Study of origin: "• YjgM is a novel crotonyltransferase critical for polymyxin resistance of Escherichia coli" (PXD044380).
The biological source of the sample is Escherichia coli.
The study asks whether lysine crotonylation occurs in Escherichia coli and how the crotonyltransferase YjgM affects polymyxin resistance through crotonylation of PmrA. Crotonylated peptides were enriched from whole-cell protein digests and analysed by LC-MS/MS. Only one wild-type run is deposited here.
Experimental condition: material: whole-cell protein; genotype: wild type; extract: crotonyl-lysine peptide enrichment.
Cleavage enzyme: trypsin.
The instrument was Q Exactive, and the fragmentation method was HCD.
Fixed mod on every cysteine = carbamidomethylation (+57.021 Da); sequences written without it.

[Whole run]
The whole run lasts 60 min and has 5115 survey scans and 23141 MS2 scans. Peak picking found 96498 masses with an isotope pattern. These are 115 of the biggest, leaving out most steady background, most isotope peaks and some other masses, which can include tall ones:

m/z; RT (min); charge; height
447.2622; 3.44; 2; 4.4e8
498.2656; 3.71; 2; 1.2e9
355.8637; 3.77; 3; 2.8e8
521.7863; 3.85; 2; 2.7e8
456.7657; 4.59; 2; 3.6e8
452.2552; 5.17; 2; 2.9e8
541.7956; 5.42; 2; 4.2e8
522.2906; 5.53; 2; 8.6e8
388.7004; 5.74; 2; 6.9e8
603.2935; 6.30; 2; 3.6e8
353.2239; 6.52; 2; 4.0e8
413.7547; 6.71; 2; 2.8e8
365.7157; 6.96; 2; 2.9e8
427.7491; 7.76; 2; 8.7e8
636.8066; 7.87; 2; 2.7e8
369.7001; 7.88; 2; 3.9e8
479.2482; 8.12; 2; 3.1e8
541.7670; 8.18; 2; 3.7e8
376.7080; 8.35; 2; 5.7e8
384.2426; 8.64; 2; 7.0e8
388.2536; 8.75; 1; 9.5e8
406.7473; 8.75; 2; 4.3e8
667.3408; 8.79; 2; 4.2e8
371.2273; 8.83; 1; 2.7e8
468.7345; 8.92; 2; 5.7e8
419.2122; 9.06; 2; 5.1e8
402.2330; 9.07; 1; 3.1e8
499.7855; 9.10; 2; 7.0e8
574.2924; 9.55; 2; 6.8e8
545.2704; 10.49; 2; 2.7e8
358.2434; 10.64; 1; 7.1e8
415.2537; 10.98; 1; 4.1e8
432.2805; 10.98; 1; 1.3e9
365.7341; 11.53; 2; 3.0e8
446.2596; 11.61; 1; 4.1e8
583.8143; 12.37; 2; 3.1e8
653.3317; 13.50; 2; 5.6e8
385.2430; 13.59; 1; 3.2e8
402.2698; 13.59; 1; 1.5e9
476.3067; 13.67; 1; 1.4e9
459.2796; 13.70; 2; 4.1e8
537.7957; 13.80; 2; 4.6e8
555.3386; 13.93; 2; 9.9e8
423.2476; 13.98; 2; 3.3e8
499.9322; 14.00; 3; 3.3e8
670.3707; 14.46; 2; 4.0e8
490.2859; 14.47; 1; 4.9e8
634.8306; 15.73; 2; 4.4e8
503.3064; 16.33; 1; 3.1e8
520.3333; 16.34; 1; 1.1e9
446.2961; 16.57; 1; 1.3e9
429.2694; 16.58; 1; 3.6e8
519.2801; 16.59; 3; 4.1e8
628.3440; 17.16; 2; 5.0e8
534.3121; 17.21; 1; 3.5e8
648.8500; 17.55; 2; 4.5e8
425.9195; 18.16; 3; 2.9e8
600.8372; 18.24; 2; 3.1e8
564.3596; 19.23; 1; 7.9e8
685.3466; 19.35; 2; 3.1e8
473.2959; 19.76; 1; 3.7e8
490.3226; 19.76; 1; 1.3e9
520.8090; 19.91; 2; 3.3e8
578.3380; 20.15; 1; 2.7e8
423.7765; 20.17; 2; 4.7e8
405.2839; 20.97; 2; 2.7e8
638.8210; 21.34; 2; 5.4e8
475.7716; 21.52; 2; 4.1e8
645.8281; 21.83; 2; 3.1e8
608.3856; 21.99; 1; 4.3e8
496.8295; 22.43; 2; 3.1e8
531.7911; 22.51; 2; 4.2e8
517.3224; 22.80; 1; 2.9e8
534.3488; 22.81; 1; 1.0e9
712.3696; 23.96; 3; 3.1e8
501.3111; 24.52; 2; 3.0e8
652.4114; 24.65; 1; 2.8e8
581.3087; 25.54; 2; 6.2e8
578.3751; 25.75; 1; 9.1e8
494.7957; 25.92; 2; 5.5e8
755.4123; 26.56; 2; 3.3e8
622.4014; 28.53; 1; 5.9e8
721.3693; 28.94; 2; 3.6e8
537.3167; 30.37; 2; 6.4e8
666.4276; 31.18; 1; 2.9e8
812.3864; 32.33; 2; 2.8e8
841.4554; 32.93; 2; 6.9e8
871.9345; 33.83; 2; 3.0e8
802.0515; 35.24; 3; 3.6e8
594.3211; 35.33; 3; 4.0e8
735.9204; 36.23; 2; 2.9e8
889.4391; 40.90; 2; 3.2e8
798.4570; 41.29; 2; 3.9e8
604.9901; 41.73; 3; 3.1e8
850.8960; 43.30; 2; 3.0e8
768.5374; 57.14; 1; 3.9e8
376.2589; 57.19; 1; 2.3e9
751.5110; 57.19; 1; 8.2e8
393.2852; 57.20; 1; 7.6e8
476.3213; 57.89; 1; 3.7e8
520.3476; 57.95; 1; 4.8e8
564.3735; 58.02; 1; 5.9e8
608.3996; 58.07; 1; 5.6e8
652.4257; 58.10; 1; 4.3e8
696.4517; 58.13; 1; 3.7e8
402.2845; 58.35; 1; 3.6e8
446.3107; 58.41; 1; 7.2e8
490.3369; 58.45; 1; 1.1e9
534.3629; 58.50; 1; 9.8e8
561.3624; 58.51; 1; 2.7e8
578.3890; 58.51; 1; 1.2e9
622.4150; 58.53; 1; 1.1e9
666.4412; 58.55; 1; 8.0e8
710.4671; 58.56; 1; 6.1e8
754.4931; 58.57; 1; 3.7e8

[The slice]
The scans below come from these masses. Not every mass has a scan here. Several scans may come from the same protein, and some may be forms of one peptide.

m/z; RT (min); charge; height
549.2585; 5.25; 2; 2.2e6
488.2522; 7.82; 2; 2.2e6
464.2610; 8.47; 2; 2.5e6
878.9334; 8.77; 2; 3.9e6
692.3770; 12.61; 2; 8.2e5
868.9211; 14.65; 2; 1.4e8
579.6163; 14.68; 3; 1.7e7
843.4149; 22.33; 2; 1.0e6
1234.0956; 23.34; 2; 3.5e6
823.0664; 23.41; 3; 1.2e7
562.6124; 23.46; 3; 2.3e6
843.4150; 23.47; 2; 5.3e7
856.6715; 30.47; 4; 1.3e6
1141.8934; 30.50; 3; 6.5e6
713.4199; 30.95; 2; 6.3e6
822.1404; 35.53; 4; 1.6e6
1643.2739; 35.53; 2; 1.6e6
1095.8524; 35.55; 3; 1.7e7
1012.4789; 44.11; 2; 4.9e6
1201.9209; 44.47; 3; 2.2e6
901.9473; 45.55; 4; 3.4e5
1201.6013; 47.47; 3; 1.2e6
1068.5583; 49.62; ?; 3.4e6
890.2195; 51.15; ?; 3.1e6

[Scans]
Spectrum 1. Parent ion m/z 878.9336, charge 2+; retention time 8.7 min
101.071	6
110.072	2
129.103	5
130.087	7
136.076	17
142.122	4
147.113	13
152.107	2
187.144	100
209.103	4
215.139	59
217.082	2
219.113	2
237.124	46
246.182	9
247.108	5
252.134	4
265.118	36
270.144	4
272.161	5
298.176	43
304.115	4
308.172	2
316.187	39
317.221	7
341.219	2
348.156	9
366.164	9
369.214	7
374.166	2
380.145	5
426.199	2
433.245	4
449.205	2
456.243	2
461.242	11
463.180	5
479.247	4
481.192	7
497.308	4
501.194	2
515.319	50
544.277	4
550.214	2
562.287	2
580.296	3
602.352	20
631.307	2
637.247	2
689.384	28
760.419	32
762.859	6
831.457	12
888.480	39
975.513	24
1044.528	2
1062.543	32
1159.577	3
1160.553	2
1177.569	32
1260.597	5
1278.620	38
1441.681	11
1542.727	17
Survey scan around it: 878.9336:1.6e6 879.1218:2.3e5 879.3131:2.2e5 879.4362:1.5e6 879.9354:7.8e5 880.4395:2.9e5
Best match: TITYTDSSGAASSPTAVK
Certainty: very strong, 99%
From: Flagellin (fliC, P04949)
Annotated peaks: 147.11 (y1), 246.18 (y2), 317.22 (y3), 515.32 (y5), 602.35 (y6), 689.38 (y7), 760.42 (y8), 831.46 (y9), 888.48 (y10), 975.51 (y11), 1062.54 (y12), 1177.57 (y13), 1278.62 (y14), 1441.68 (y15), 1542.73 (y16), 215.14 (b2), 316.19 (b3), 479.25 (b4), 580.30 (b5), 129.10 (y1-18), 130.09 (y1-17), 497.31 (y5-18), 1044.53 (y12-18), 1160.55 (y13-17), 1260.60 (y14-18), 762.86 (y16-18(2+)), 298.18 (b3-18), 461.24 (b4-18), 562.29 (b5-18), 187.14 (a2), 217.08 (internal-TD), 237.12 (internal-TY-28), 247.11 (internal-TY-18), 252.13 (internal-PTA-18), 265.12 (internal-TY), 270.14 (internal-PTA), 272.16 (internal-TAV), 304.12 (internal-TDS), 348.16 (internal-TYT-18), 366.16 (internal-TYT), 369.21 (internal-PTAV), 380.15 (internal-YTD), 481.19 (internal-TYTD), 136.08 (immonium Y)

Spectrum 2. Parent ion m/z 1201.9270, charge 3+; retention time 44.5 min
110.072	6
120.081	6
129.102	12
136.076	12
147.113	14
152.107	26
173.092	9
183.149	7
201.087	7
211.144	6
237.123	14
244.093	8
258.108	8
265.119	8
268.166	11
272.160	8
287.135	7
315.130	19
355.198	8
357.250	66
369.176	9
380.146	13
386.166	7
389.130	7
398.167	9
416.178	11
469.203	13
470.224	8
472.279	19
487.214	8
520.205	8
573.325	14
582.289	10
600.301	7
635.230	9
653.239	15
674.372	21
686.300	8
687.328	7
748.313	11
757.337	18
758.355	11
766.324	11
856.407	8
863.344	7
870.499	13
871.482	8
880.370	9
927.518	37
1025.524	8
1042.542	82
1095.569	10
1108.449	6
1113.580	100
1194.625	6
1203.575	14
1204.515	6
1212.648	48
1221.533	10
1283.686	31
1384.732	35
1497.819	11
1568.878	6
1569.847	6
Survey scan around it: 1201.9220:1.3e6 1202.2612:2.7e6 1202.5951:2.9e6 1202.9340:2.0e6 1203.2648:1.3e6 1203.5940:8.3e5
Best match: TYDSADLNGGNLQTGLTAGGEALTAVAN(deam)GK(cr)TTDPLK
Certainty: weak, 40%
From: Flagellin (fliC, P04949), if the peptide is right
Annotated peaks: 147.11 (y1), 357.25 (y3), 472.28 (y4), 573.33 (y5), 674.37 (y6), 870.50 (y7), 927.52 (y8), 1042.54 (y9), 1113.58 (y10), 1212.65 (y11), 1283.69 (y12), 1384.73 (y13), 1497.82 (y14), 265.12 (b2), 380.15 (b3), 653.24 (b6), 766.32 (b7), 880.37 (b8), 1108.45 (b11), 1221.53 (b12), 129.10 (y1-18), 1025.52 (y9-17), 1095.57 (y10-18), 520.21 (b5-18), 635.23 (b6-18), 748.31 (b7-18), 863.34 (b8-17), 1204.52 (b12-17), 237.12 (a2), 173.09 (internal-TA), 183.15 (internal-PL-28), 201.09 (internal-EA), 211.14 (internal-PL), 244.09 (internal-GGE), 258.11 (internal-GEA), 272.16 (internal-TGL), 287.14 (internal-QTG), 315.13 (internal-AGGE), 355.20 (internal-GK(cr)T), 369.18 (internal-N(deam)GK(cr)), 389.13 (internal-DSAD), 470.22 (internal-N(deam)GK(cr)T), 136.08 (immonium Y)

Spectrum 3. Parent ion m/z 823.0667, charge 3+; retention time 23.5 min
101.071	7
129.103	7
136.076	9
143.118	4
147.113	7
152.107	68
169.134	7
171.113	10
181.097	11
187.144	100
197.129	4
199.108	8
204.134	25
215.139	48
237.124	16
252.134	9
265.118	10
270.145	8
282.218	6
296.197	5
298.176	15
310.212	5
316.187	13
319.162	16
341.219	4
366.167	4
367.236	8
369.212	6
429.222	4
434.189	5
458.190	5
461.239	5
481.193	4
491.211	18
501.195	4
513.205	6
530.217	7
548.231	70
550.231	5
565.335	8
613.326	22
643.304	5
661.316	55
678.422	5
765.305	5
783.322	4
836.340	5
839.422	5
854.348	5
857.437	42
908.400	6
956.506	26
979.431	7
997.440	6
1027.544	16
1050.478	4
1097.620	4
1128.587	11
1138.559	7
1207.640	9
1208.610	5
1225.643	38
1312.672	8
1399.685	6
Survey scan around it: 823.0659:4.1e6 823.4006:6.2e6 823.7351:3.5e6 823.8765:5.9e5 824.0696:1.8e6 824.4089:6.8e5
Compared with scan 1, the neutral mass is about 710.33 Da heavier. The peaks in common include scan 1's b2, b3 and y1. Shifted by that mass: scan 1's y2 to 956.51 (y9 here), y3 to 1027.54 (y10 here), y5 to 1225.64 (y12 here), y6 to 1312.67 (y13 here).
Best match: TITYTDSSGAASSPTAVK(cr)LGGDDGK
Certainty: very strong, 99%
From: Flagellin (fliC, P04949)
Annotated peaks: 147.11 (y1), 204.13 (y2), 319.16 (y3), 434.19 (y4), 491.21 (y5), 548.23 (y6), 661.32 (y7), 857.44 (y8), 429.22 (y8(2+)), 956.51 (y9), 1027.54 (y10), 1128.59 (y11), 1225.64 (y12), 613.33 (y12(2+)), 1312.67 (y13), 215.14 (b2), 316.19 (b3), 997.44 (b10), 129.10 (y1-18), 530.22 (y6-18), 643.30 (y7-18), 839.42 (y8-18), 1207.64 (y12-18), 1208.61 (y12-17), 197.13 (b2-18), 298.18 (b3-18), 461.24 (b4-18), 908.40 (b9-18), 979.43 (b10-18), 1050.48 (b11-18), 187.14 (a2), 143.12 (internal-AV-28), 171.11 (internal-AV), 181.10 (internal-PT-18), 199.11 (internal-PT), 237.12 (internal-TY-28), 252.13 (internal-PTA-18), 265.12 (internal-TY), 270.15 (internal-PTA), 282.22 (internal-K(cr)L-28), 296.20 (internal-VK(cr)), 310.21 (internal-K(cr)L), 366.17 (internal-TYT), 367.24 (internal-AVK(cr)), 369.21 (internal-PTAV), 481.19 (internal-TYTD), 565.34 (internal-PTAVK(cr)), 678.42 (internal-PTAVK(cr)L), 136.08 (immonium Y)

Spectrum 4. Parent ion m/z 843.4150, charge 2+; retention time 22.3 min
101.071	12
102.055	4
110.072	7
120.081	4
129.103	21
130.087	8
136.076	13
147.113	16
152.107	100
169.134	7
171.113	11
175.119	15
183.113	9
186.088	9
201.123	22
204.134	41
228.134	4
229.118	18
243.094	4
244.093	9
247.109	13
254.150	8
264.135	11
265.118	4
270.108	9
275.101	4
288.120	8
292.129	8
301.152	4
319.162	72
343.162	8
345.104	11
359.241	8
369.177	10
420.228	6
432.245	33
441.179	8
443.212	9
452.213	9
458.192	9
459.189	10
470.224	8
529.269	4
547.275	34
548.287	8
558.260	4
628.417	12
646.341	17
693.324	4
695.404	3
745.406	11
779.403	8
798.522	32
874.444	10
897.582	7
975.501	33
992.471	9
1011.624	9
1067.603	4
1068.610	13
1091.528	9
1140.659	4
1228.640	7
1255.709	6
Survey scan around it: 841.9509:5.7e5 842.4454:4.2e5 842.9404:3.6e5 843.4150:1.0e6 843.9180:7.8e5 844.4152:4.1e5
Best match: LGGDDGK(cr)TEVVDIDGK
Certainty: very strong, 99%
From: Flagellin (fliC, P04949)
Annotated peaks: 147.11 (y1), 204.13 (y2), 319.16 (y3), 432.25 (y4), 547.28 (y5), 646.34 (y6), 745.41 (y7), 874.44 (y8), 975.50 (y9), 1228.64 (y11), 171.11 (b2), 228.13 (b3), 343.16 (b4), 458.19 (b5), 129.10 (y1-18), 130.09 (y1-17), 301.15 (y3-18), 693.32 (b7-18), 345.10 (internal-GGDD), 369.18 (internal-DGK(cr)), 443.21 (internal-EVVD), 470.22 (internal-DGK(cr)T), 102.06 (immonium E)

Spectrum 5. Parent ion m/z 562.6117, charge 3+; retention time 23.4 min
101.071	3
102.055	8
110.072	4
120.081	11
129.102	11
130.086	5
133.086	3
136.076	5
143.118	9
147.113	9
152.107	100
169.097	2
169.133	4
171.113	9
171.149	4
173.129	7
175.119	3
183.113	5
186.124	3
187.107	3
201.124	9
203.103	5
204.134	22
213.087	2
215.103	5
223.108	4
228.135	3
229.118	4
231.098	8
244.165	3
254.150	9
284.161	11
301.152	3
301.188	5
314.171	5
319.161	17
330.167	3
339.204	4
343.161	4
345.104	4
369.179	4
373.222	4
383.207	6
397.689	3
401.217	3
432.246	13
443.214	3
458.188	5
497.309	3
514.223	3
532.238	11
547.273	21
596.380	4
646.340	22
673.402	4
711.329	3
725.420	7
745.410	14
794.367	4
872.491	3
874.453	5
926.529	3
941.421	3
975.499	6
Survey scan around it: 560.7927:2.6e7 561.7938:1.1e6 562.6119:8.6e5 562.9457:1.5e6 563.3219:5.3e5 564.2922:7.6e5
The same neutral mass as scan 4, at another charge. Recurring here: scan 4's y2, y3, y4, y5, y6, y7, y8 and y9.
Best match: LGGDDGK(cr)TEVVDIDGK
Certainty: very strong, 99%
From: Flagellin (fliC, P04949)
Annotated peaks: 147.11 (y1), 204.13 (y2), 319.16 (y3), 432.25 (y4), 547.27 (y5), 646.34 (y6), 745.41 (y7), 874.45 (y8), 975.50 (y9), 171.11 (b2), 228.14 (b3), 343.16 (b4), 458.19 (b5), 711.33 (b7), 941.42 (b9), 129.10 (y1-18), 130.09 (y1-17), 186.12 (y2-18), 187.11 (y2-17), 301.15 (y3-18), 794.37 (b8-18), 397.69 (b8-18(2+)), 143.12 (a2), 314.17 (internal-VVD), 330.17 (internal-TEV), 345.10 (internal-GGDD), 369.18 (internal-DGK(cr)), 443.21 (internal-EVVD), 102.06 (immonium E)

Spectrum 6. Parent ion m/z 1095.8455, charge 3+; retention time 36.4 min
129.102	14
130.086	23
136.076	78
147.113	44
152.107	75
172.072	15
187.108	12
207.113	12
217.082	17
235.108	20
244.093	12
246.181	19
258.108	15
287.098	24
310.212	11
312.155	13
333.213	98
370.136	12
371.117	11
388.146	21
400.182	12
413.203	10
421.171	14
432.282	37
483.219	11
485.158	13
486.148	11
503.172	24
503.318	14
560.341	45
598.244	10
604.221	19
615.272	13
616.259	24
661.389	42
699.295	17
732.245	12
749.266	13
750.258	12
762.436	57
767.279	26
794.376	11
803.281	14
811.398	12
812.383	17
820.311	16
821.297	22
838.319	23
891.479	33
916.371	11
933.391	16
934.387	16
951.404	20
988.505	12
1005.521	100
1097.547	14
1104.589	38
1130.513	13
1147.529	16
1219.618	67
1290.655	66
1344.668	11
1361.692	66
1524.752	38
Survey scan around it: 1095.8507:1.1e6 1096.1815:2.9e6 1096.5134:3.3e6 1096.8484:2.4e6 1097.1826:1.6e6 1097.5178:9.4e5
Best match: GNDTDTYALK(cr)DTNGNLYAADVNETTGAVSVK
Certainty: strong, 90%
From: Flagellin (fliC, P04949)
Annotated peaks: 147.11 (y1), 246.18 (y2), 333.21 (y3), 432.28 (y4), 503.32 (y5), 560.34 (y6), 661.39 (y7), 762.44 (y8), 891.48 (y9), 1005.52 (y10), 1104.59 (y11), 1219.62 (y12), 1290.66 (y13), 1361.69 (y14), 1524.75 (y15), 172.07 (b2), 287.10 (b3), 388.15 (b4), 503.17 (b5), 604.22 (b6), 767.28 (b7), 838.32 (b8), 951.40 (b9), 1147.53 (b10), 129.10 (y1-18), 130.09 (y1-17), 1344.67 (y14-17), 370.14 (b4-18), 371.12 (b4-17), 485.16 (b5-18), 486.15 (b5-17), 749.27 (b7-18), 750.26 (b7-17), 820.31 (b8-18), 821.30 (b8-17), 933.39 (b9-18), 934.39 (b9-17), 187.11 (internal-VS), 207.11 (internal-YA-28), 217.08 (internal-DT), 235.11 (internal-YA), 244.09 (internal-NE), 258.11 (internal-AAD), 310.21 (internal-LK(cr)), 312.16 (internal-K(cr)D), 400.18 (internal-ADVN), 413.20 (internal-K(cr)DT), 421.17 (internal-YAAD), 136.08 (immonium Y)

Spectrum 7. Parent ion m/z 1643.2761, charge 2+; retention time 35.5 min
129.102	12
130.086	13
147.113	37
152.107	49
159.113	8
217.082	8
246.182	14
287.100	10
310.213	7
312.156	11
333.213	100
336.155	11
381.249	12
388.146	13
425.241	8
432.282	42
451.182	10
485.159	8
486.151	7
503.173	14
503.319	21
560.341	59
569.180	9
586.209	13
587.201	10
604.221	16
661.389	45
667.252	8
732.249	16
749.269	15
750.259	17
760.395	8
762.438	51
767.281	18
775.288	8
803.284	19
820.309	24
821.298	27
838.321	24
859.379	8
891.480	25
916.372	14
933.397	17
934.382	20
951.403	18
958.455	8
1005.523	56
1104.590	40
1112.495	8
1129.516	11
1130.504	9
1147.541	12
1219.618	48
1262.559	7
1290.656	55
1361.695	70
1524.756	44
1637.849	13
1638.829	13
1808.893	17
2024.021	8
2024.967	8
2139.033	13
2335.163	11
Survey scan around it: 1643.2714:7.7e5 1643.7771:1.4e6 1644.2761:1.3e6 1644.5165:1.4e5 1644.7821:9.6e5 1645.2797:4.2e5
The same neutral mass as scan 6, in a different charge state. The peaks in common include that scan's y8, y9, y10, y11, y12, y13, y14 and y15.
Best match: GNDTDTYALK(cr)DTNGNLYAADVNETTGAVSVK
Certainty: very strong, 99%
From: Flagellin (fliC, P04949)
Annotated peaks: 147.11 (y1), 246.18 (y2), 333.21 (y3), 432.28 (y4), 503.32 (y5), 560.34 (y6), 661.39 (y7), 762.44 (y8), 891.48 (y9), 1005.52 (y10), 1104.59 (y11), 1219.62 (y12), 1290.66 (y13), 1361.70 (y14), 1524.76 (y15), 1637.85 (y16), 1808.89 (y18), 2139.03 (y21), 2335.16 (y22), 287.10 (b3), 388.15 (b4), 503.17 (b5), 604.22 (b6), 767.28 (b7), 838.32 (b8), 951.40 (b9), 1262.56 (b11), 129.10 (y1-18), 130.09 (y1-17), 485.16 (b5-18), 486.15 (b5-17), 586.21 (b6-18), 587.20 (b6-17), 749.27 (b7-18), 750.26 (b7-17), 820.31 (b8-18), 821.30 (b8-17), 933.40 (b9-18), 934.38 (b9-17), 1129.52 (b10-18), 1130.50 (b10-17), 217.08 (internal-DT), 310.21 (internal-LK(cr)), 312.16 (internal-K(cr)D), 336.16 (internal-TYA), 381.25 (internal-ALK(cr)), 425.24 (internal-LK(cr)D), 451.18 (internal-DTYA)

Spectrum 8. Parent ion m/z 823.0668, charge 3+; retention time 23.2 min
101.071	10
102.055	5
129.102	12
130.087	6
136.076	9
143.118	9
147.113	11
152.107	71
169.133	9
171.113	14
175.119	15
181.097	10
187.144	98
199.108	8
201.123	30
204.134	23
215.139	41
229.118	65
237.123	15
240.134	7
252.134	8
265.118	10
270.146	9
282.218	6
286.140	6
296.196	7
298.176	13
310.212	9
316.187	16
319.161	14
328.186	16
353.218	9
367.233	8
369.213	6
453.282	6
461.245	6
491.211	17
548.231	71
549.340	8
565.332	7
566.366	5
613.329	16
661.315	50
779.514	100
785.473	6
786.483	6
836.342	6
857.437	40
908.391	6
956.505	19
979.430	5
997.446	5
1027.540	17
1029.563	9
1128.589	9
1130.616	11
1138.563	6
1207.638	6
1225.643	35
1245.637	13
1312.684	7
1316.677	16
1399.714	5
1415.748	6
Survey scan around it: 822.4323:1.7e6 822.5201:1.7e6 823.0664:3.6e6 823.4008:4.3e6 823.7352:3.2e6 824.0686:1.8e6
Same precursor as scan 3 and at about the same time. Shared peaks include that scan's y7, y8, y9, y10, y11, y12, y12(2+) and y13.
Best match: TITYTDSSGAASSPTAVK(cr)LGGDDGK
Certainty: very strong, 99%
From: Flagellin (fliC, P04949)
Annotated peaks: 147.11 (y1), 204.13 (y2), 319.16 (y3), 491.21 (y5), 548.23 (y6), 661.32 (y7), 857.44 (y8), 956.51 (y9), 1027.54 (y10), 1128.59 (y11), 1225.64 (y12), 613.33 (y12(2+)), 1312.68 (y13), 1399.71 (y14), 215.14 (b2), 316.19 (b3), 997.45 (b10), 129.10 (y1-18), 130.09 (y1-17), 1207.64 (y12-18), 298.18 (b3-18), 461.25 (b4-18), 979.43 (b10-18), 187.14 (a2), 143.12 (internal-AV-28), 171.11 (internal-AV), 181.10 (internal-PT-18), 199.11 (internal-PT), 237.12 (internal-TY-28), 252.13 (internal-PTA-18), 265.12 (internal-TY), 270.15 (internal-PTA), 282.22 (internal-K(cr)L-28), 286.14 (internal-SPT), 296.20 (internal-VK(cr)), 310.21 (internal-K(cr)L), 367.23 (internal-AVK(cr)), 369.21 (internal-PTAV), 565.33 (internal-PTAVK(cr)), 136.08 (immonium Y)

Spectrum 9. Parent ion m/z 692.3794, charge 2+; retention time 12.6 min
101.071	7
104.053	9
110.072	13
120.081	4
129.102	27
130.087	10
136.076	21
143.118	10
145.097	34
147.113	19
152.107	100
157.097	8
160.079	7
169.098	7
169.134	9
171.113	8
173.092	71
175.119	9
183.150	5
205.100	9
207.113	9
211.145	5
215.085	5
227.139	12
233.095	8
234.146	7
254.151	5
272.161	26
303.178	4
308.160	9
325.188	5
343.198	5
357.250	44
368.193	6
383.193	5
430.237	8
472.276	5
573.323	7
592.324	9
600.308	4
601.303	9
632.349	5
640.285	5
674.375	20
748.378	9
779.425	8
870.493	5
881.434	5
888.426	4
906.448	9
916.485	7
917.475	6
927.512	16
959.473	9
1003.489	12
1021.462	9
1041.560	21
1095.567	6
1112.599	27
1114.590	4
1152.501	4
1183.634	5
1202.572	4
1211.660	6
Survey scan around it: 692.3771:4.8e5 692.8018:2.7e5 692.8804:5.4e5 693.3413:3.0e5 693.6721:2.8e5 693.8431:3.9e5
Best match: TAVANGK(cr)TTDPLK
Certainty: strong, 90%
From: Flagellin (fliC, P04949)
Annotated peaks: 147.11 (y1), 357.25 (y3), 472.28 (y4), 573.32 (y5), 674.38 (y6), 870.49 (y7), 927.51 (y8), 1041.56 (y9), 1112.60 (y10), 1211.66 (y11), 173.09 (b2), 272.16 (b3), 343.20 (b4), 129.10 (y1-18), 130.09 (y1-17), 1095.57 (y10-17), 254.15 (b3-18), 325.19 (b4-18), 145.10 (a2), 143.12 (internal-AV-28), 171.11 (internal-AV), 183.15 (internal-PL-28), 211.15 (internal-PL), 368.19 (internal-NGK(cr))

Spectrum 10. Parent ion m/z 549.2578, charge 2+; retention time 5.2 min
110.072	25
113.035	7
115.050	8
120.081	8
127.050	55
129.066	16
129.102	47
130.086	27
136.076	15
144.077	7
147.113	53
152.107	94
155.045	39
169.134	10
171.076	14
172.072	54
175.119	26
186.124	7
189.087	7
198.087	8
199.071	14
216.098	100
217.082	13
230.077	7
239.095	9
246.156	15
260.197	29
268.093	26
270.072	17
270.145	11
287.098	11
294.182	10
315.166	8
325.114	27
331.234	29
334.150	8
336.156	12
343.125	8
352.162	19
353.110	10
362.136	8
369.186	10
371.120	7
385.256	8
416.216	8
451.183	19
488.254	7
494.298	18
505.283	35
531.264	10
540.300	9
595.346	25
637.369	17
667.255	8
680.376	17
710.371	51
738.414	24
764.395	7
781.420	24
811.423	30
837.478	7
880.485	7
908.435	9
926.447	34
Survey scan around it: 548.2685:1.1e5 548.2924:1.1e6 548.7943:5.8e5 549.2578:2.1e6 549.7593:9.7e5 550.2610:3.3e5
Compared with scan 6, this peptide measures about 2188.01 Da lighter. The peaks in common include scan 6's b2, b3 and y1.
Best match: GNDTDTYALK
Certainty: very strong, 99%
From: Flagellin (fliC, P04949)
Annotated peaks: 147.11 (y1), 260.20 (y2), 331.23 (y3), 494.30 (y4), 595.35 (y5), 710.37 (y6), 811.42 (y7), 926.45 (y8), 172.07 (b2), 287.10 (b3), 129.10 (y1-18), 130.09 (y1-17), 908.44 (y8-18), 155.05 (b2-17), 270.07 (b3-17), 371.12 (b4-17), 144.08 (a2), 336.16 (internal-TYA), 451.18 (internal-DTYA), 136.08 (immonium Y)

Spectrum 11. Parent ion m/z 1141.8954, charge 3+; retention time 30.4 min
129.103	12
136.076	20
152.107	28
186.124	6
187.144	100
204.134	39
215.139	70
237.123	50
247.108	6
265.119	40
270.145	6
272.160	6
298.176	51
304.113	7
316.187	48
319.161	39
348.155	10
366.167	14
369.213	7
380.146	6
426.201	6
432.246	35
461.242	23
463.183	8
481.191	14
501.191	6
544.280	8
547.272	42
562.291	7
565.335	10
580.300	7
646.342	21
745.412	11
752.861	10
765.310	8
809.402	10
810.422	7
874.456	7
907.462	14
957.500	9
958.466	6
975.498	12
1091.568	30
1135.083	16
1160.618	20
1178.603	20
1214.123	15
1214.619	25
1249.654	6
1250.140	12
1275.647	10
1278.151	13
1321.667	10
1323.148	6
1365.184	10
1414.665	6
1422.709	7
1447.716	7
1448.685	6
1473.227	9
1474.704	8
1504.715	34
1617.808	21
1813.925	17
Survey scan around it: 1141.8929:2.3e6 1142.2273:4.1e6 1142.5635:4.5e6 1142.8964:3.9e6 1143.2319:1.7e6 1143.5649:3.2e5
Relative to scan 8, the neutral mass is about 956.49 Da heavier. Shared peaks include scan 8's b2, b3, y2 and y3. Moved by the same mass, divided by the ion's charge: that scan's y6 to 1504.72 (y15 here), y7 to 1617.81 (y16 here), y8 to 1813.93 (y17 here), y12(2+) to 1091.57 (y21(2+) here).
Best match: TITYTDSSGAASSPTAVK(cr)LGGDDGKTEVVDIDGK
Certainty: very strong, 99%
From: Flagellin (fliC, P04949)
Annotated peaks: 204.13 (y2), 319.16 (y3), 432.25 (y4), 547.27 (y5), 646.34 (y6), 745.41 (y7), 874.46 (y8), 975.50 (y9), 1160.62 (y11), 1275.65 (y12), 1504.72 (y15), 752.86 (y15(2+)), 1617.81 (y16), 809.40 (y16(2+)), 1813.93 (y17), 907.46 (y17(2+)), 1091.57 (y21(2+)), 1135.08 (y22(2+)), 1178.60 (y23(2+)), 1214.12 (y24(2+)), 1278.15 (y26(2+)), 1321.67 (y27(2+)), 1365.18 (y28(2+)), 1422.71 (y29(2+)), 1473.23 (y30(2+)), 215.14 (b2), 316.19 (b3), 580.30 (b5), 129.10 (y1-18), 186.12 (y2-18), 957.50 (y9-18), 958.47 (y9-17), 298.18 (b3-18), 461.24 (b4-18), 562.29 (b5-18), 187.14 (a2), 237.12 (internal-TY-28), 247.11 (internal-TY-18), 265.12 (internal-TY), 270.15 (internal-PTA), 272.16 (internal-TAV), 304.11 (internal-TDS), 348.16 (internal-TYT-18), 366.17 (internal-TYT), 369.21 (internal-PTAV), 380.15 (internal-YTD), 481.19 (internal-TYTD), 565.34 (internal-PTAVK(cr)), 136.08 (immonium Y), 1214.62 (y24(2+) M+1)

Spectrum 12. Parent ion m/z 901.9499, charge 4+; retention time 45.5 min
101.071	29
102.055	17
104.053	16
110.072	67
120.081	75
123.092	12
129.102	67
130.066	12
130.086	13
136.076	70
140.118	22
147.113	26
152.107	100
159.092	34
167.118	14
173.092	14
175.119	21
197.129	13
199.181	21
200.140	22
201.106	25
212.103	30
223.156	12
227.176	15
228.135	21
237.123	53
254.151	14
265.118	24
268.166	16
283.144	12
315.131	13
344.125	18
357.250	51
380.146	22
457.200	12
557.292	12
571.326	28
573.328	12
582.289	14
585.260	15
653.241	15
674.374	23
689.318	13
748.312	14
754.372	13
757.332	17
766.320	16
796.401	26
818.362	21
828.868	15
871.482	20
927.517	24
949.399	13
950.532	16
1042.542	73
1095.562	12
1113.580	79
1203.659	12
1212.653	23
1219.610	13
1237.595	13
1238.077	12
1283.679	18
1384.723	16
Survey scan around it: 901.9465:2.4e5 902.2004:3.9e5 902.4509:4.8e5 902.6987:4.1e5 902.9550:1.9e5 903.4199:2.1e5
Best match: TYDSADLNGGNLQTGLTAGGEALTAVAN(deam)GK(cr)TTDPLK isolated at M+1
Certainty: weak, 40%
From: Flagellin (fliC, P04949), if the peptide is right
Annotated peaks: 147.11 (y1), 357.25 (y3), 573.33 (y5), 674.37 (y6), 927.52 (y8), 1042.54 (y9), 1113.58 (y10), 557.29 (y10(2+)), 1212.65 (y11), 1283.68 (y12), 1384.72 (y13), 265.12 (b2), 380.15 (b3), 653.24 (b6), 766.32 (b7), 129.10 (y1-18), 130.09 (y1-17), 1095.56 (y10-18), 748.31 (b7-18), 237.12 (a2), 315.13 (internal-AGGE), 101.07 (immonium Q), 102.06 (immonium E), 136.08 (immonium Y)

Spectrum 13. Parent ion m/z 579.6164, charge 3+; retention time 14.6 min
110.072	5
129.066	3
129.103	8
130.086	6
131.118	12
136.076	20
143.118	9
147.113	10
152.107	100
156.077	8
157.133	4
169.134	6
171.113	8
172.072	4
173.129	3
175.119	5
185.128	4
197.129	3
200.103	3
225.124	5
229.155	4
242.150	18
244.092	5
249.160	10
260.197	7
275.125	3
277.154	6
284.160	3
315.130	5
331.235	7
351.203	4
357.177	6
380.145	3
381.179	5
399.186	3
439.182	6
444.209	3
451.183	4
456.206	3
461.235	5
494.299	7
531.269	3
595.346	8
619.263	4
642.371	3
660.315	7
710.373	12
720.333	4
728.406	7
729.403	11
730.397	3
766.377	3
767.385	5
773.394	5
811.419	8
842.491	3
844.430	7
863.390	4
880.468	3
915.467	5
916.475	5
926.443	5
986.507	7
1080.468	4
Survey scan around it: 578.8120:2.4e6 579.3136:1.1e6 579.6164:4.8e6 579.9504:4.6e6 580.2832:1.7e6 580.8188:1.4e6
Relative to scan 10, the neutral mass is about 639.33 Da heavier. Recurring here: that scan's y1, y2, y3, y4, y5, y6, y7 and y8.
Best match: LQDSK(cr)GNDTDTYALK
Certainty: very strong, 99%
From: Flagellin (fliC, P04949)
Annotated peaks: 147.11 (y1), 260.20 (y2), 331.24 (y3), 494.30 (y4), 595.35 (y5), 710.37 (y6), 811.42 (y7), 926.44 (y8), 242.15 (b2), 357.18 (b3), 444.21 (b4), 129.10 (y1-18), 130.09 (y1-17), 225.12 (b2-17), 380.15 (internal-DTY), 381.18 (internal-DSK(cr)-18), 399.19 (internal-DSK(cr)), 451.18 (internal-DTYA), 456.21 (internal-DSK(cr)G), 136.08 (immonium Y)

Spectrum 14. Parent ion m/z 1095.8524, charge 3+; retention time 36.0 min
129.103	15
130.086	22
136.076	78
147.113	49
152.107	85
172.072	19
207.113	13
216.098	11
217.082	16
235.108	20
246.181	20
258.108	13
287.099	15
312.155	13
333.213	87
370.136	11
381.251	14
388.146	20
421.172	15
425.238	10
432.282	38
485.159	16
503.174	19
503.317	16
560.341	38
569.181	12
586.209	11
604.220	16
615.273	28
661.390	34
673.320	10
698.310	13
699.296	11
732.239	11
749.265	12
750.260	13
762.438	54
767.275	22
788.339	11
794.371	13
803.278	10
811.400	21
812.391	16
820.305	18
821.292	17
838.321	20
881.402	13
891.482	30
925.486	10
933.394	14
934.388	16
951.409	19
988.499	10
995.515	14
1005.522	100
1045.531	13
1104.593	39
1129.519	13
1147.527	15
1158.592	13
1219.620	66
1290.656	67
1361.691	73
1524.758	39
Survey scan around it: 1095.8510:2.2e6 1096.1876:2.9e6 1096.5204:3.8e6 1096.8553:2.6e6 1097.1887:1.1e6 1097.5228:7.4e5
Same neutral mass as scan 7, at another charge and at about the same time. Shared peaks include scan 7's y8, y9, y10, y11, y12, y13, y14 and y15.
Best match: GNDTDTYALK(cr)DTNGNLYAADVNETTGAVSVK
Certainty: very strong, 99%
From: Flagellin (fliC, P04949)
Annotated peaks: 147.11 (y1), 246.18 (y2), 333.21 (y3), 432.28 (y4), 503.32 (y5), 560.34 (y6), 661.39 (y7), 762.44 (y8), 891.48 (y9), 1005.52 (y10), 1104.59 (y11), 1219.62 (y12), 1290.66 (y13), 1361.69 (y14), 1524.76 (y15), 172.07 (b2), 287.10 (b3), 388.15 (b4), 503.17 (b5), 604.22 (b6), 838.32 (b8), 951.41 (b9), 1147.53 (b10), 881.40 (b16(2+)), 129.10 (y1-18), 130.09 (y1-17), 988.50 (y10-17), 370.14 (b4-18), 485.16 (b5-18), 586.21 (b6-18), 750.26 (b7-17), 820.31 (b8-18), 821.29 (b8-17), 933.39 (b9-18), 934.39 (b9-17), 1129.52 (b10-18), 207.11 (internal-YA-28), 216.10 (internal-TN), 217.08 (internal-DT), 235.11 (internal-YA), 258.11 (internal-AAD), 312.16 (internal-K(cr)D), 381.25 (internal-ALK(cr)), 421.17 (internal-YAAD), 425.24 (internal-LK(cr)D), 136.08 (immonium Y)

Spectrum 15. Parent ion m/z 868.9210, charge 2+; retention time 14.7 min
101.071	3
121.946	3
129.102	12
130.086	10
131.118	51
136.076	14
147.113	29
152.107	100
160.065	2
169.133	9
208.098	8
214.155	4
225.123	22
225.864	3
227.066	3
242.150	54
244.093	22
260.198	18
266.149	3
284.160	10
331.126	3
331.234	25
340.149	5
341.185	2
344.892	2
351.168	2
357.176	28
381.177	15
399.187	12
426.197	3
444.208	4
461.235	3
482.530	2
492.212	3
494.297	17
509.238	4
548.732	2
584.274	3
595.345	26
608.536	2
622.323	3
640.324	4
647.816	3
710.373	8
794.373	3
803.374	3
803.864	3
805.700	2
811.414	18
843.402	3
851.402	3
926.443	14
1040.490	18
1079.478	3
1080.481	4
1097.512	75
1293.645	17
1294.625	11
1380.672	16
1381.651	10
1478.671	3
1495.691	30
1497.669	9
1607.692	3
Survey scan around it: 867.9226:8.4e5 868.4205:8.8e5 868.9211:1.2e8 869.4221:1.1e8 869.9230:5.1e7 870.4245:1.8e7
The same neutral mass as scan 13, at another charge and at about the same time. Shared peaks include scan 13's y1, y2, y3, y4, y5, y6, y7 and y8.
Best match: LQDSK(cr)GNDTDTYALK
Certainty: very strong, 99%
From: Flagellin (fliC, P04949)
Annotated peaks: 147.11 (y1), 260.20 (y2), 331.23 (y3), 494.30 (y4), 595.35 (y5), 710.37 (y6), 811.41 (y7), 926.44 (y8), 1040.49 (y9), 1097.51 (y10), 1380.67 (y12), 1495.69 (y13), 242.15 (b2), 357.18 (b3), 444.21 (b4), 640.32 (b5), 129.10 (y1-18), 130.09 (y1-17), 1080.48 (y10-17), 1478.67 (y13-17), 803.37 (y14-18(2+)), 803.86 (y14-17(2+)), 225.12 (b2-17), 340.15 (b3-17), 426.20 (b4-18), 622.32 (b5-18), 794.37 (b7-17), 214.16 (a2), 244.09 (internal-QD), 266.15 (internal-SK(cr)-18), 284.16 (internal-SK(cr)), 331.13 (internal-QDS), 341.19 (internal-SK(cr)G), 381.18 (internal-DSK(cr)-18), 399.19 (internal-DSK(cr)), 101.07 (immonium Q), 136.08 (immonium Y)

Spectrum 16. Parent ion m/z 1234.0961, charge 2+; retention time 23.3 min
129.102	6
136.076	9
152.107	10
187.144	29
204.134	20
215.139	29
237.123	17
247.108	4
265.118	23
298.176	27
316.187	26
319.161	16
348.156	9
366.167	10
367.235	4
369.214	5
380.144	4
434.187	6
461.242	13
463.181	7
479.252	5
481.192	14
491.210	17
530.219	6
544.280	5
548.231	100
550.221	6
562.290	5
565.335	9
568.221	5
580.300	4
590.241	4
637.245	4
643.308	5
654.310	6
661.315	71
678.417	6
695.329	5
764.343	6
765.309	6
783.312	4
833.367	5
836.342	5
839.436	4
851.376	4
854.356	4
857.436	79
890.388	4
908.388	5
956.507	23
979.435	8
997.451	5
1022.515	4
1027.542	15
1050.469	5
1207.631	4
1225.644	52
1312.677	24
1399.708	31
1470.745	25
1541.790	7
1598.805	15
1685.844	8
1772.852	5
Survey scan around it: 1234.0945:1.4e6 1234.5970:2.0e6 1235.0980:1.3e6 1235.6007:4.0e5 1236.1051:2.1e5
Same neutral mass as scan 3, in a different charge state and at about the same time. The peaks in common include scan 3's y5, y6, y7, y8, y9, y10, y12 and y13.
Best match: TITYTDSSGAASSPTAVK(cr)LGGDDGK
Certainty: very strong, 99%
From: Flagellin (fliC, P04949)
Annotated peaks: 204.13 (y2), 319.16 (y3), 434.19 (y4), 491.21 (y5), 548.23 (y6), 661.32 (y7), 857.44 (y8), 956.51 (y9), 1027.54 (y10), 1225.64 (y12), 1312.68 (y13), 1399.71 (y14), 1470.75 (y15), 1541.79 (y16), 1598.81 (y17), 1685.84 (y18), 215.14 (b2), 316.19 (b3), 479.25 (b4), 580.30 (b5), 695.33 (b6), 997.45 (b10), 129.10 (y1-18), 530.22 (y6-18), 643.31 (y7-18), 1207.63 (y12-18), 298.18 (b3-18), 461.24 (b4-18), 562.29 (b5-18), 764.34 (b7-18), 851.38 (b8-18), 979.44 (b10-18), 1050.47 (b11-18), 187.14 (a2), 237.12 (internal-TY-28), 247.11 (internal-TY-18), 265.12 (internal-TY), 348.16 (internal-TYT-18), 366.17 (internal-TYT), 367.24 (internal-AVK(cr)), 369.21 (internal-PTAV), 380.14 (internal-YTD), 481.19 (internal-TYTD), 565.34 (internal-PTAVK(cr)), 678.42 (internal-PTAVK(cr)L), 136.08 (immonium Y)

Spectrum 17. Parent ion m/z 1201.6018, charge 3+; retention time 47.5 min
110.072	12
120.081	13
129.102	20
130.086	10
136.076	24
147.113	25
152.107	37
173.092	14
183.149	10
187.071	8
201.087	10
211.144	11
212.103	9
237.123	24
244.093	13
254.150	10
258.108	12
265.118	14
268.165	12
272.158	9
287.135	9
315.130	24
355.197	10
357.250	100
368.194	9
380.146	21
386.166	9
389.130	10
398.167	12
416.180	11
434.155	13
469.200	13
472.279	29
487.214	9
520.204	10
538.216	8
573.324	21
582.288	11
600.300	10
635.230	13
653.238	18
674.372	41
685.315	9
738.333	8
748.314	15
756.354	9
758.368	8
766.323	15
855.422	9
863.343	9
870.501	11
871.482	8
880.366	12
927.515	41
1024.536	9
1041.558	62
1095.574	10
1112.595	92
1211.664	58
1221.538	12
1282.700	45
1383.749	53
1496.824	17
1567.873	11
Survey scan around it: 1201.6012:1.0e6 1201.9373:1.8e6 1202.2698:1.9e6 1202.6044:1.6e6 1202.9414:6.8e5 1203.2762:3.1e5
Against scan 9, the neutral mass is about 2219.04 Da heavier. Shared peaks include scan 9's y4, y5, y6, y7, y8, y9, y10 and y11.
Best match: TYDSADLNGGNLQTGLTAGGEALTAVANGK(cr)TTDPLK
Certainty: very strong, 99%
From: Flagellin (fliC, P04949)
Annotated peaks: 147.11 (y1), 357.25 (y3), 472.28 (y4), 573.32 (y5), 674.37 (y6), 870.50 (y7), 927.52 (y8), 1041.56 (y9), 1112.60 (y10), 1211.66 (y11), 1282.70 (y12), 1383.75 (y13), 1496.82 (y14), 1567.87 (y15), 265.12 (b2), 380.15 (b3), 538.22 (b5), 653.24 (b6), 766.32 (b7), 880.37 (b8), 1221.54 (b12), 129.10 (y1-18), 130.09 (y1-17), 1024.54 (y9-17), 1095.57 (y10-17), 520.20 (b5-18), 635.23 (b6-18), 748.31 (b7-18), 863.34 (b8-17), 237.12 (a2), 738.33 (a7), 173.09 (internal-TA), 183.15 (internal-PL-28), 187.07 (internal-AD), 201.09 (internal-EA), 211.14 (internal-PL), 244.09 (internal-GGE), 254.15 (internal-GK(cr)), 258.11 (internal-GEA), 272.16 (internal-TGL), 287.14 (internal-QTG), 315.13 (internal-AGGE), 355.20 (internal-GK(cr)T), 368.19 (internal-NGK(cr)), 389.13 (internal-DSAD), 136.08 (immonium Y)

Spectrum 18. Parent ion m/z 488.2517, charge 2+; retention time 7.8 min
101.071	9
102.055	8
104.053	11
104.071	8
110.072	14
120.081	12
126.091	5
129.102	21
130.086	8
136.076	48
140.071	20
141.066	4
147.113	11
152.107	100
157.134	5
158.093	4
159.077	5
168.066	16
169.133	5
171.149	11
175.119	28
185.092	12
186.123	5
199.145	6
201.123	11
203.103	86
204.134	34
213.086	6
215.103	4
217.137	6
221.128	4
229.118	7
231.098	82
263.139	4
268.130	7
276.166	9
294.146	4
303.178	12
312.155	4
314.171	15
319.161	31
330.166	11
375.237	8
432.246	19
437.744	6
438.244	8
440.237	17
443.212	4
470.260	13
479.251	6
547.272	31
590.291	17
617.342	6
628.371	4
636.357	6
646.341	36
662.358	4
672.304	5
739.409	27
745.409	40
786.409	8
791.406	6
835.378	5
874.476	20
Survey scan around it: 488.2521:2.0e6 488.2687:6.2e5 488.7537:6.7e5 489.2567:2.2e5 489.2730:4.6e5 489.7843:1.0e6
Relative to scan 5, this peptide measures about 710.32 Da lighter. Recurring here: that scan's y1, y2, y3, y4, y5, y6 and y7. Shifted by that mass: scan 5's b9 to 231.10 (b2 here).
Best match: TEVVDIDGK
Certainty: very strong, 99%
From: Flagellin (fliC, P04949)
Annotated peaks: 147.11 (y1), 204.13 (y2), 319.16 (y3), 432.25 (y4), 547.27 (y5), 646.34 (y6), 745.41 (y7), 231.10 (b2), 330.17 (b3), 129.10 (y1-18), 130.09 (y1-17), 186.12 (y2-18), 213.09 (b2-18), 312.16 (b3-18), 203.10 (a2), 479.25 (parent-18(2+)), 314.17 (internal-VVD), 443.21 (internal-EVVD), 102.06 (immonium E)

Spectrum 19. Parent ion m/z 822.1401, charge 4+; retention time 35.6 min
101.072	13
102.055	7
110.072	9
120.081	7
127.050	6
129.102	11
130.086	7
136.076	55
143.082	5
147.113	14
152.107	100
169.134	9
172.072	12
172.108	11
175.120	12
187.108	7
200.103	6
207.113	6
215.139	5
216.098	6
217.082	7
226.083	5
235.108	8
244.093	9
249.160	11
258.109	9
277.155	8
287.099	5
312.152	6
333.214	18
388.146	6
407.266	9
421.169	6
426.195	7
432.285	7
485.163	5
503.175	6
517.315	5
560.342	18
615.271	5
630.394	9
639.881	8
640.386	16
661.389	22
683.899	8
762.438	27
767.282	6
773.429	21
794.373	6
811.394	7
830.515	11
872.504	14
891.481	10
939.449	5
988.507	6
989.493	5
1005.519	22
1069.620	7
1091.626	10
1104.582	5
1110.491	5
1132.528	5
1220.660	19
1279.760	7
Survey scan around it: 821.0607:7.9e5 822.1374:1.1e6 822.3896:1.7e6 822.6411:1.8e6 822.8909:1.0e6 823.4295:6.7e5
The same neutral mass as scan 14, at another charge and at about the same time. Shared peaks include scan 14's y3, y4, y6, y7, y8, y9, y10 and y11.
Best match: GNDTDTYALK(cr)DTNGNLYAADVNETTGAVSVK
Certainty: strong, 90%
From: Flagellin (fliC, P04949)
Annotated peaks: 147.11 (y1), 333.21 (y3), 432.29 (y4), 560.34 (y6), 661.39 (y7), 762.44 (y8), 891.48 (y9), 1005.52 (y10), 1104.58 (y11), 172.07 (b2), 287.10 (b3), 388.15 (b4), 503.18 (b5), 767.28 (b7), 129.10 (y1-18), 130.09 (y1-17), 485.16 (b5-18), 258.11 (internal-AAD), 102.06 (immonium E), 136.08 (immonium Y)

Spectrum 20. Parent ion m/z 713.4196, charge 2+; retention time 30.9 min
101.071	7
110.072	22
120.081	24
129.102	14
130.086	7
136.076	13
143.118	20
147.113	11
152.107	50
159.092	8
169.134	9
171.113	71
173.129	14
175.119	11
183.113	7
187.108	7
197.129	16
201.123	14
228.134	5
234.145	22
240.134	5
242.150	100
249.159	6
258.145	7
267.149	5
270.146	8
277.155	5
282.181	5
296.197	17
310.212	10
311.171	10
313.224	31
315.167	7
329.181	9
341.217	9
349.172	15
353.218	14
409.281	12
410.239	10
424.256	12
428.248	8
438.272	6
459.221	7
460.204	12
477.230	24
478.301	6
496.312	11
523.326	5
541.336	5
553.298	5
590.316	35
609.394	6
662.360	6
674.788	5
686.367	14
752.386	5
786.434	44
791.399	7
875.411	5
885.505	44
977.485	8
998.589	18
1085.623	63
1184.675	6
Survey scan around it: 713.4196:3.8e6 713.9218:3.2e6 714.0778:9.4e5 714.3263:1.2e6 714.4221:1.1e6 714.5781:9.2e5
Best match: LGAVSLVK(cr)LQDSK
Certainty: strong, 90%
From: Flagellin (fliC, P04949)
Annotated peaks: 147.11 (y1), 234.15 (y2), 349.17 (y3), 477.23 (y4), 590.32 (y5), 786.43 (y6), 885.51 (y7), 998.59 (y8), 1085.62 (y9), 171.11 (b2), 242.15 (b3), 341.22 (b4), 428.25 (b5), 541.34 (b6), 129.10 (y1-18), 130.09 (y1-17), 459.22 (y4-18), 460.20 (y4-17), 410.24 (b5-18), 523.33 (b6-18), 143.12 (a2), 313.22 (a4), 173.13 (internal-SL-28), 183.11 (internal-SL-18), 187.11 (internal-VS), 201.12 (internal-SL), 228.13 (internal-GAV), 240.13 (internal-AVS-18), 258.15 (internal-AVS), 296.20 (internal-VK(cr)), 310.21 (internal-K(cr)L), 315.17 (internal-GAVS), 409.28 (internal-LVK(cr)), 438.27 (internal-K(cr)LQ), 496.31 (internal-SLVK(cr)), 553.30 (internal-K(cr)LQD), 101.07 (immonium Q)

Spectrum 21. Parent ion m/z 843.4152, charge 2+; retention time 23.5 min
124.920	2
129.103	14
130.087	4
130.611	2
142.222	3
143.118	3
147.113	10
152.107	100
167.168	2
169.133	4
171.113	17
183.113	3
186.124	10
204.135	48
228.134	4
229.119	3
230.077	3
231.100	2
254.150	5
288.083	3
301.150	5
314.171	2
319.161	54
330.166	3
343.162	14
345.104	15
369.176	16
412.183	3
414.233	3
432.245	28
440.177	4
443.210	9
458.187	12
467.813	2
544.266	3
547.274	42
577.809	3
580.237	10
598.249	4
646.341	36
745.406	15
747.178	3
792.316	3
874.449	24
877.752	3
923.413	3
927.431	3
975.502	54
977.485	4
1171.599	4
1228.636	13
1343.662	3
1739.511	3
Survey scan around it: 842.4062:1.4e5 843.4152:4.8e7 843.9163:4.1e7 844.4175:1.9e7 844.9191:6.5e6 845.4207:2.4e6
The same precursor as scan 4. The peaks in common include scan 4's y3, y4, y5, y6, y7, y8, y9 and y11.
Best match: LGGDDGK(cr)TEVVDIDGK
Certainty: very strong, 99%
From: Flagellin (fliC, P04949)
Annotated peaks: 147.11 (y1), 204.14 (y2), 319.16 (y3), 432.25 (y4), 547.27 (y5), 646.34 (y6), 745.41 (y7), 874.45 (y8), 975.50 (y9), 1228.64 (y11), 1343.66 (y12), 171.11 (b2), 228.13 (b3), 343.16 (b4), 458.19 (b5), 129.10 (y1-18), 130.09 (y1-17), 186.12 (y2-18), 301.15 (y3-18), 414.23 (y4-18), 577.81 (y10-17(2+)), 440.18 (b5-18), 923.41 (b9-18), 143.12 (a2), 229.12 (internal-EV), 230.08 (internal-GGD), 231.10 (internal-TE), 254.15 (internal-GK(cr)), 288.08 (internal-GDD), 314.17 (internal-VVD), 330.17 (internal-TEV), 345.10 (internal-GGDD), 369.18 (internal-DGK(cr))

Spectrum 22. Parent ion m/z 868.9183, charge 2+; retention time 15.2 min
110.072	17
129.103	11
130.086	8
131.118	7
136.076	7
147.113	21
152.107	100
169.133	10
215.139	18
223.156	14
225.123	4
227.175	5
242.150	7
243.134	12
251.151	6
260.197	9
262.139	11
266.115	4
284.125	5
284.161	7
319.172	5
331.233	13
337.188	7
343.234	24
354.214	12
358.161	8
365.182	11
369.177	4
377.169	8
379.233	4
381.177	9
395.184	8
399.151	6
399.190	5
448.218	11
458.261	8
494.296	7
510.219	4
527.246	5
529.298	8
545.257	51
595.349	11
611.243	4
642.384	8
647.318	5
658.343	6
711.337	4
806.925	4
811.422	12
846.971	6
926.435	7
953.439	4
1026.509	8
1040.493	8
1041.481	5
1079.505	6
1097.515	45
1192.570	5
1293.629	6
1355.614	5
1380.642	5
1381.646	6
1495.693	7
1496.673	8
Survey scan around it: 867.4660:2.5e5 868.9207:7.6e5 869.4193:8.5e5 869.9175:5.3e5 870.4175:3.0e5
The same neutral mass as scan 13, in a different charge state. Recurring here: scan 13's b2, y1, y2, y3, y4, y5 and y7.
Best match: LQDSK(cr)GNDTDTYALK
Certainty: very strong, 99%
From: Flagellin (fliC, P04949)
Annotated peaks: 147.11 (y1), 260.20 (y2), 331.23 (y3), 494.30 (y4), 595.35 (y5), 811.42 (y7), 1040.49 (y9), 1097.52 (y10), 1293.63 (y11), 647.32 (y11(2+)), 1380.64 (y12), 1495.69 (y13), 242.15 (b2), 926.44 (b8), 129.10 (y1-18), 130.09 (y1-17), 1079.51 (y10-18), 225.12 (b2-17), 381.18 (internal-DSK(cr)-18), 399.19 (internal-DSK(cr)), 527.25 (internal-QDSK(cr)), 136.08 (immonium Y), 1381.65 (y12 M+1)

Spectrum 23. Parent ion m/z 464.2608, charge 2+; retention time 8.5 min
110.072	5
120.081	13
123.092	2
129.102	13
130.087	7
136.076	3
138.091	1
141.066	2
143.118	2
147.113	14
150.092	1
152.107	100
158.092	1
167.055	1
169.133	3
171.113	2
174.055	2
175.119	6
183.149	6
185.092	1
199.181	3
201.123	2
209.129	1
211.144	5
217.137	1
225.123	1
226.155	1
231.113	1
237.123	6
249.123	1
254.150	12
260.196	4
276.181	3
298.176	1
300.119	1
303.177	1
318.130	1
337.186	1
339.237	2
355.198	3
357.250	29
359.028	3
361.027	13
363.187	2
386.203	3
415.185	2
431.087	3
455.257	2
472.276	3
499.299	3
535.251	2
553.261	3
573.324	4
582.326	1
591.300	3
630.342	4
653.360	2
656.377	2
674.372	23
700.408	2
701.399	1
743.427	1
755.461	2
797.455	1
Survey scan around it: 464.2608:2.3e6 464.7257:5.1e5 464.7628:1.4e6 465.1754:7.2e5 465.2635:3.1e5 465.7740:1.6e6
Relative to scan 9, this peptide measures about 456.24 Da lighter. Recurring here: scan 9's y1, y3, y4, y5 and y6.
Best match: GK(cr)TTDPLK
Certainty: strong, 90%
From: Flagellin (fliC, P04949)
Annotated peaks: 147.11 (y1), 260.20 (y2), 357.25 (y3), 472.28 (y4), 573.32 (y5), 674.37 (y6), 254.15 (b2), 355.20 (b3), 129.10 (y1-18), 130.09 (y1-17), 339.24 (y3-18), 237.12 (b2-17), 337.19 (b3-18), 553.26 (b5-18), 226.16 (a2), 455.26 (parent-18(2+)), 300.12 (internal-TTD-18), 318.13 (internal-TTD), 415.19 (internal-TTDP)

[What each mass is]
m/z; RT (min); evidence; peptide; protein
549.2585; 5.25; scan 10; GNDTDTYALK; fliC
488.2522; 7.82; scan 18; TEVVDIDGK; fliC
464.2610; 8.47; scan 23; GK(cr)TTDPLK; fliC
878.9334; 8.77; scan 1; TITYTDSSGAASSPTAVK; fliC
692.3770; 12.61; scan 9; TAVANGK(cr)TTDPLK; fliC
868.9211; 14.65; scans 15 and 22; LQDSK(cr)GNDTDTYALK; fliC
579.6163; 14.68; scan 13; LQDSK(cr)GNDTDTYALK; fliC
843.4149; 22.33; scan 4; LGGDDGK(cr)TEVVDIDGK; fliC
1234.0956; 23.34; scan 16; TITYTDSSGAASSPTAVK(cr)LGGDDGK; fliC
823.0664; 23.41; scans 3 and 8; TITYTDSSGAASSPTAVK(cr)LGGDDGK; fliC
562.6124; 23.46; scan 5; LGGDDGK(cr)TEVVDIDGK; fliC
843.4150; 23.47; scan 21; LGGDDGK(cr)TEVVDIDGK; fliC
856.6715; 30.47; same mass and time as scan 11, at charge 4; TITYTDSSGAASSPTAVK(cr)LGGDDGKTEVVDIDGK; fliC
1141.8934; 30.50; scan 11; TITYTDSSGAASSPTAVK(cr)LGGDDGKTEVVDIDGK; fliC
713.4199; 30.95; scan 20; LGAVSLVK(cr)LQDSK; fliC
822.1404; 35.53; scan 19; GNDTDTYALK(cr)DTNGNLYAADVNETTGAVSVK; fliC
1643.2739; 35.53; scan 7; GNDTDTYALK(cr)DTNGNLYAADVNETTGAVSVK; fliC
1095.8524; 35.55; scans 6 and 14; GNDTDTYALK(cr)DTNGNLYAADVNETTGAVSVK; fliC
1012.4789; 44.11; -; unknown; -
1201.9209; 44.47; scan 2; TYDSADLNGGNLQTGLTAGGEALTAVAN(deam)GK(cr)TTDPLK (only a guess); fliC, if the peptide is right
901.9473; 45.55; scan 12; TYDSADLNGGNLQTGLTAGGEALTAVAN(deam)GK(cr)TTDPLK isolated at M+1 (only a guess); fliC, if the peptide is right
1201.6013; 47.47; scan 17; TYDSADLNGGNLQTGLTAGGEALTAVANGK(cr)TTDPLK; fliC
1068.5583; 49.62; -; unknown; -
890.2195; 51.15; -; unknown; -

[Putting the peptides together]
- Scans 1, 3, 4, 5, 6, 7, 8, 9, 10, 11, 13, 14, 15, 16, 17, 18, 19, 20, 21, 22 and 23: 12 peptides of Flagellin (fliC, P04949). These scans cover residues 299-412 of its 498 residues. Scans 2 and 12 may belong here too.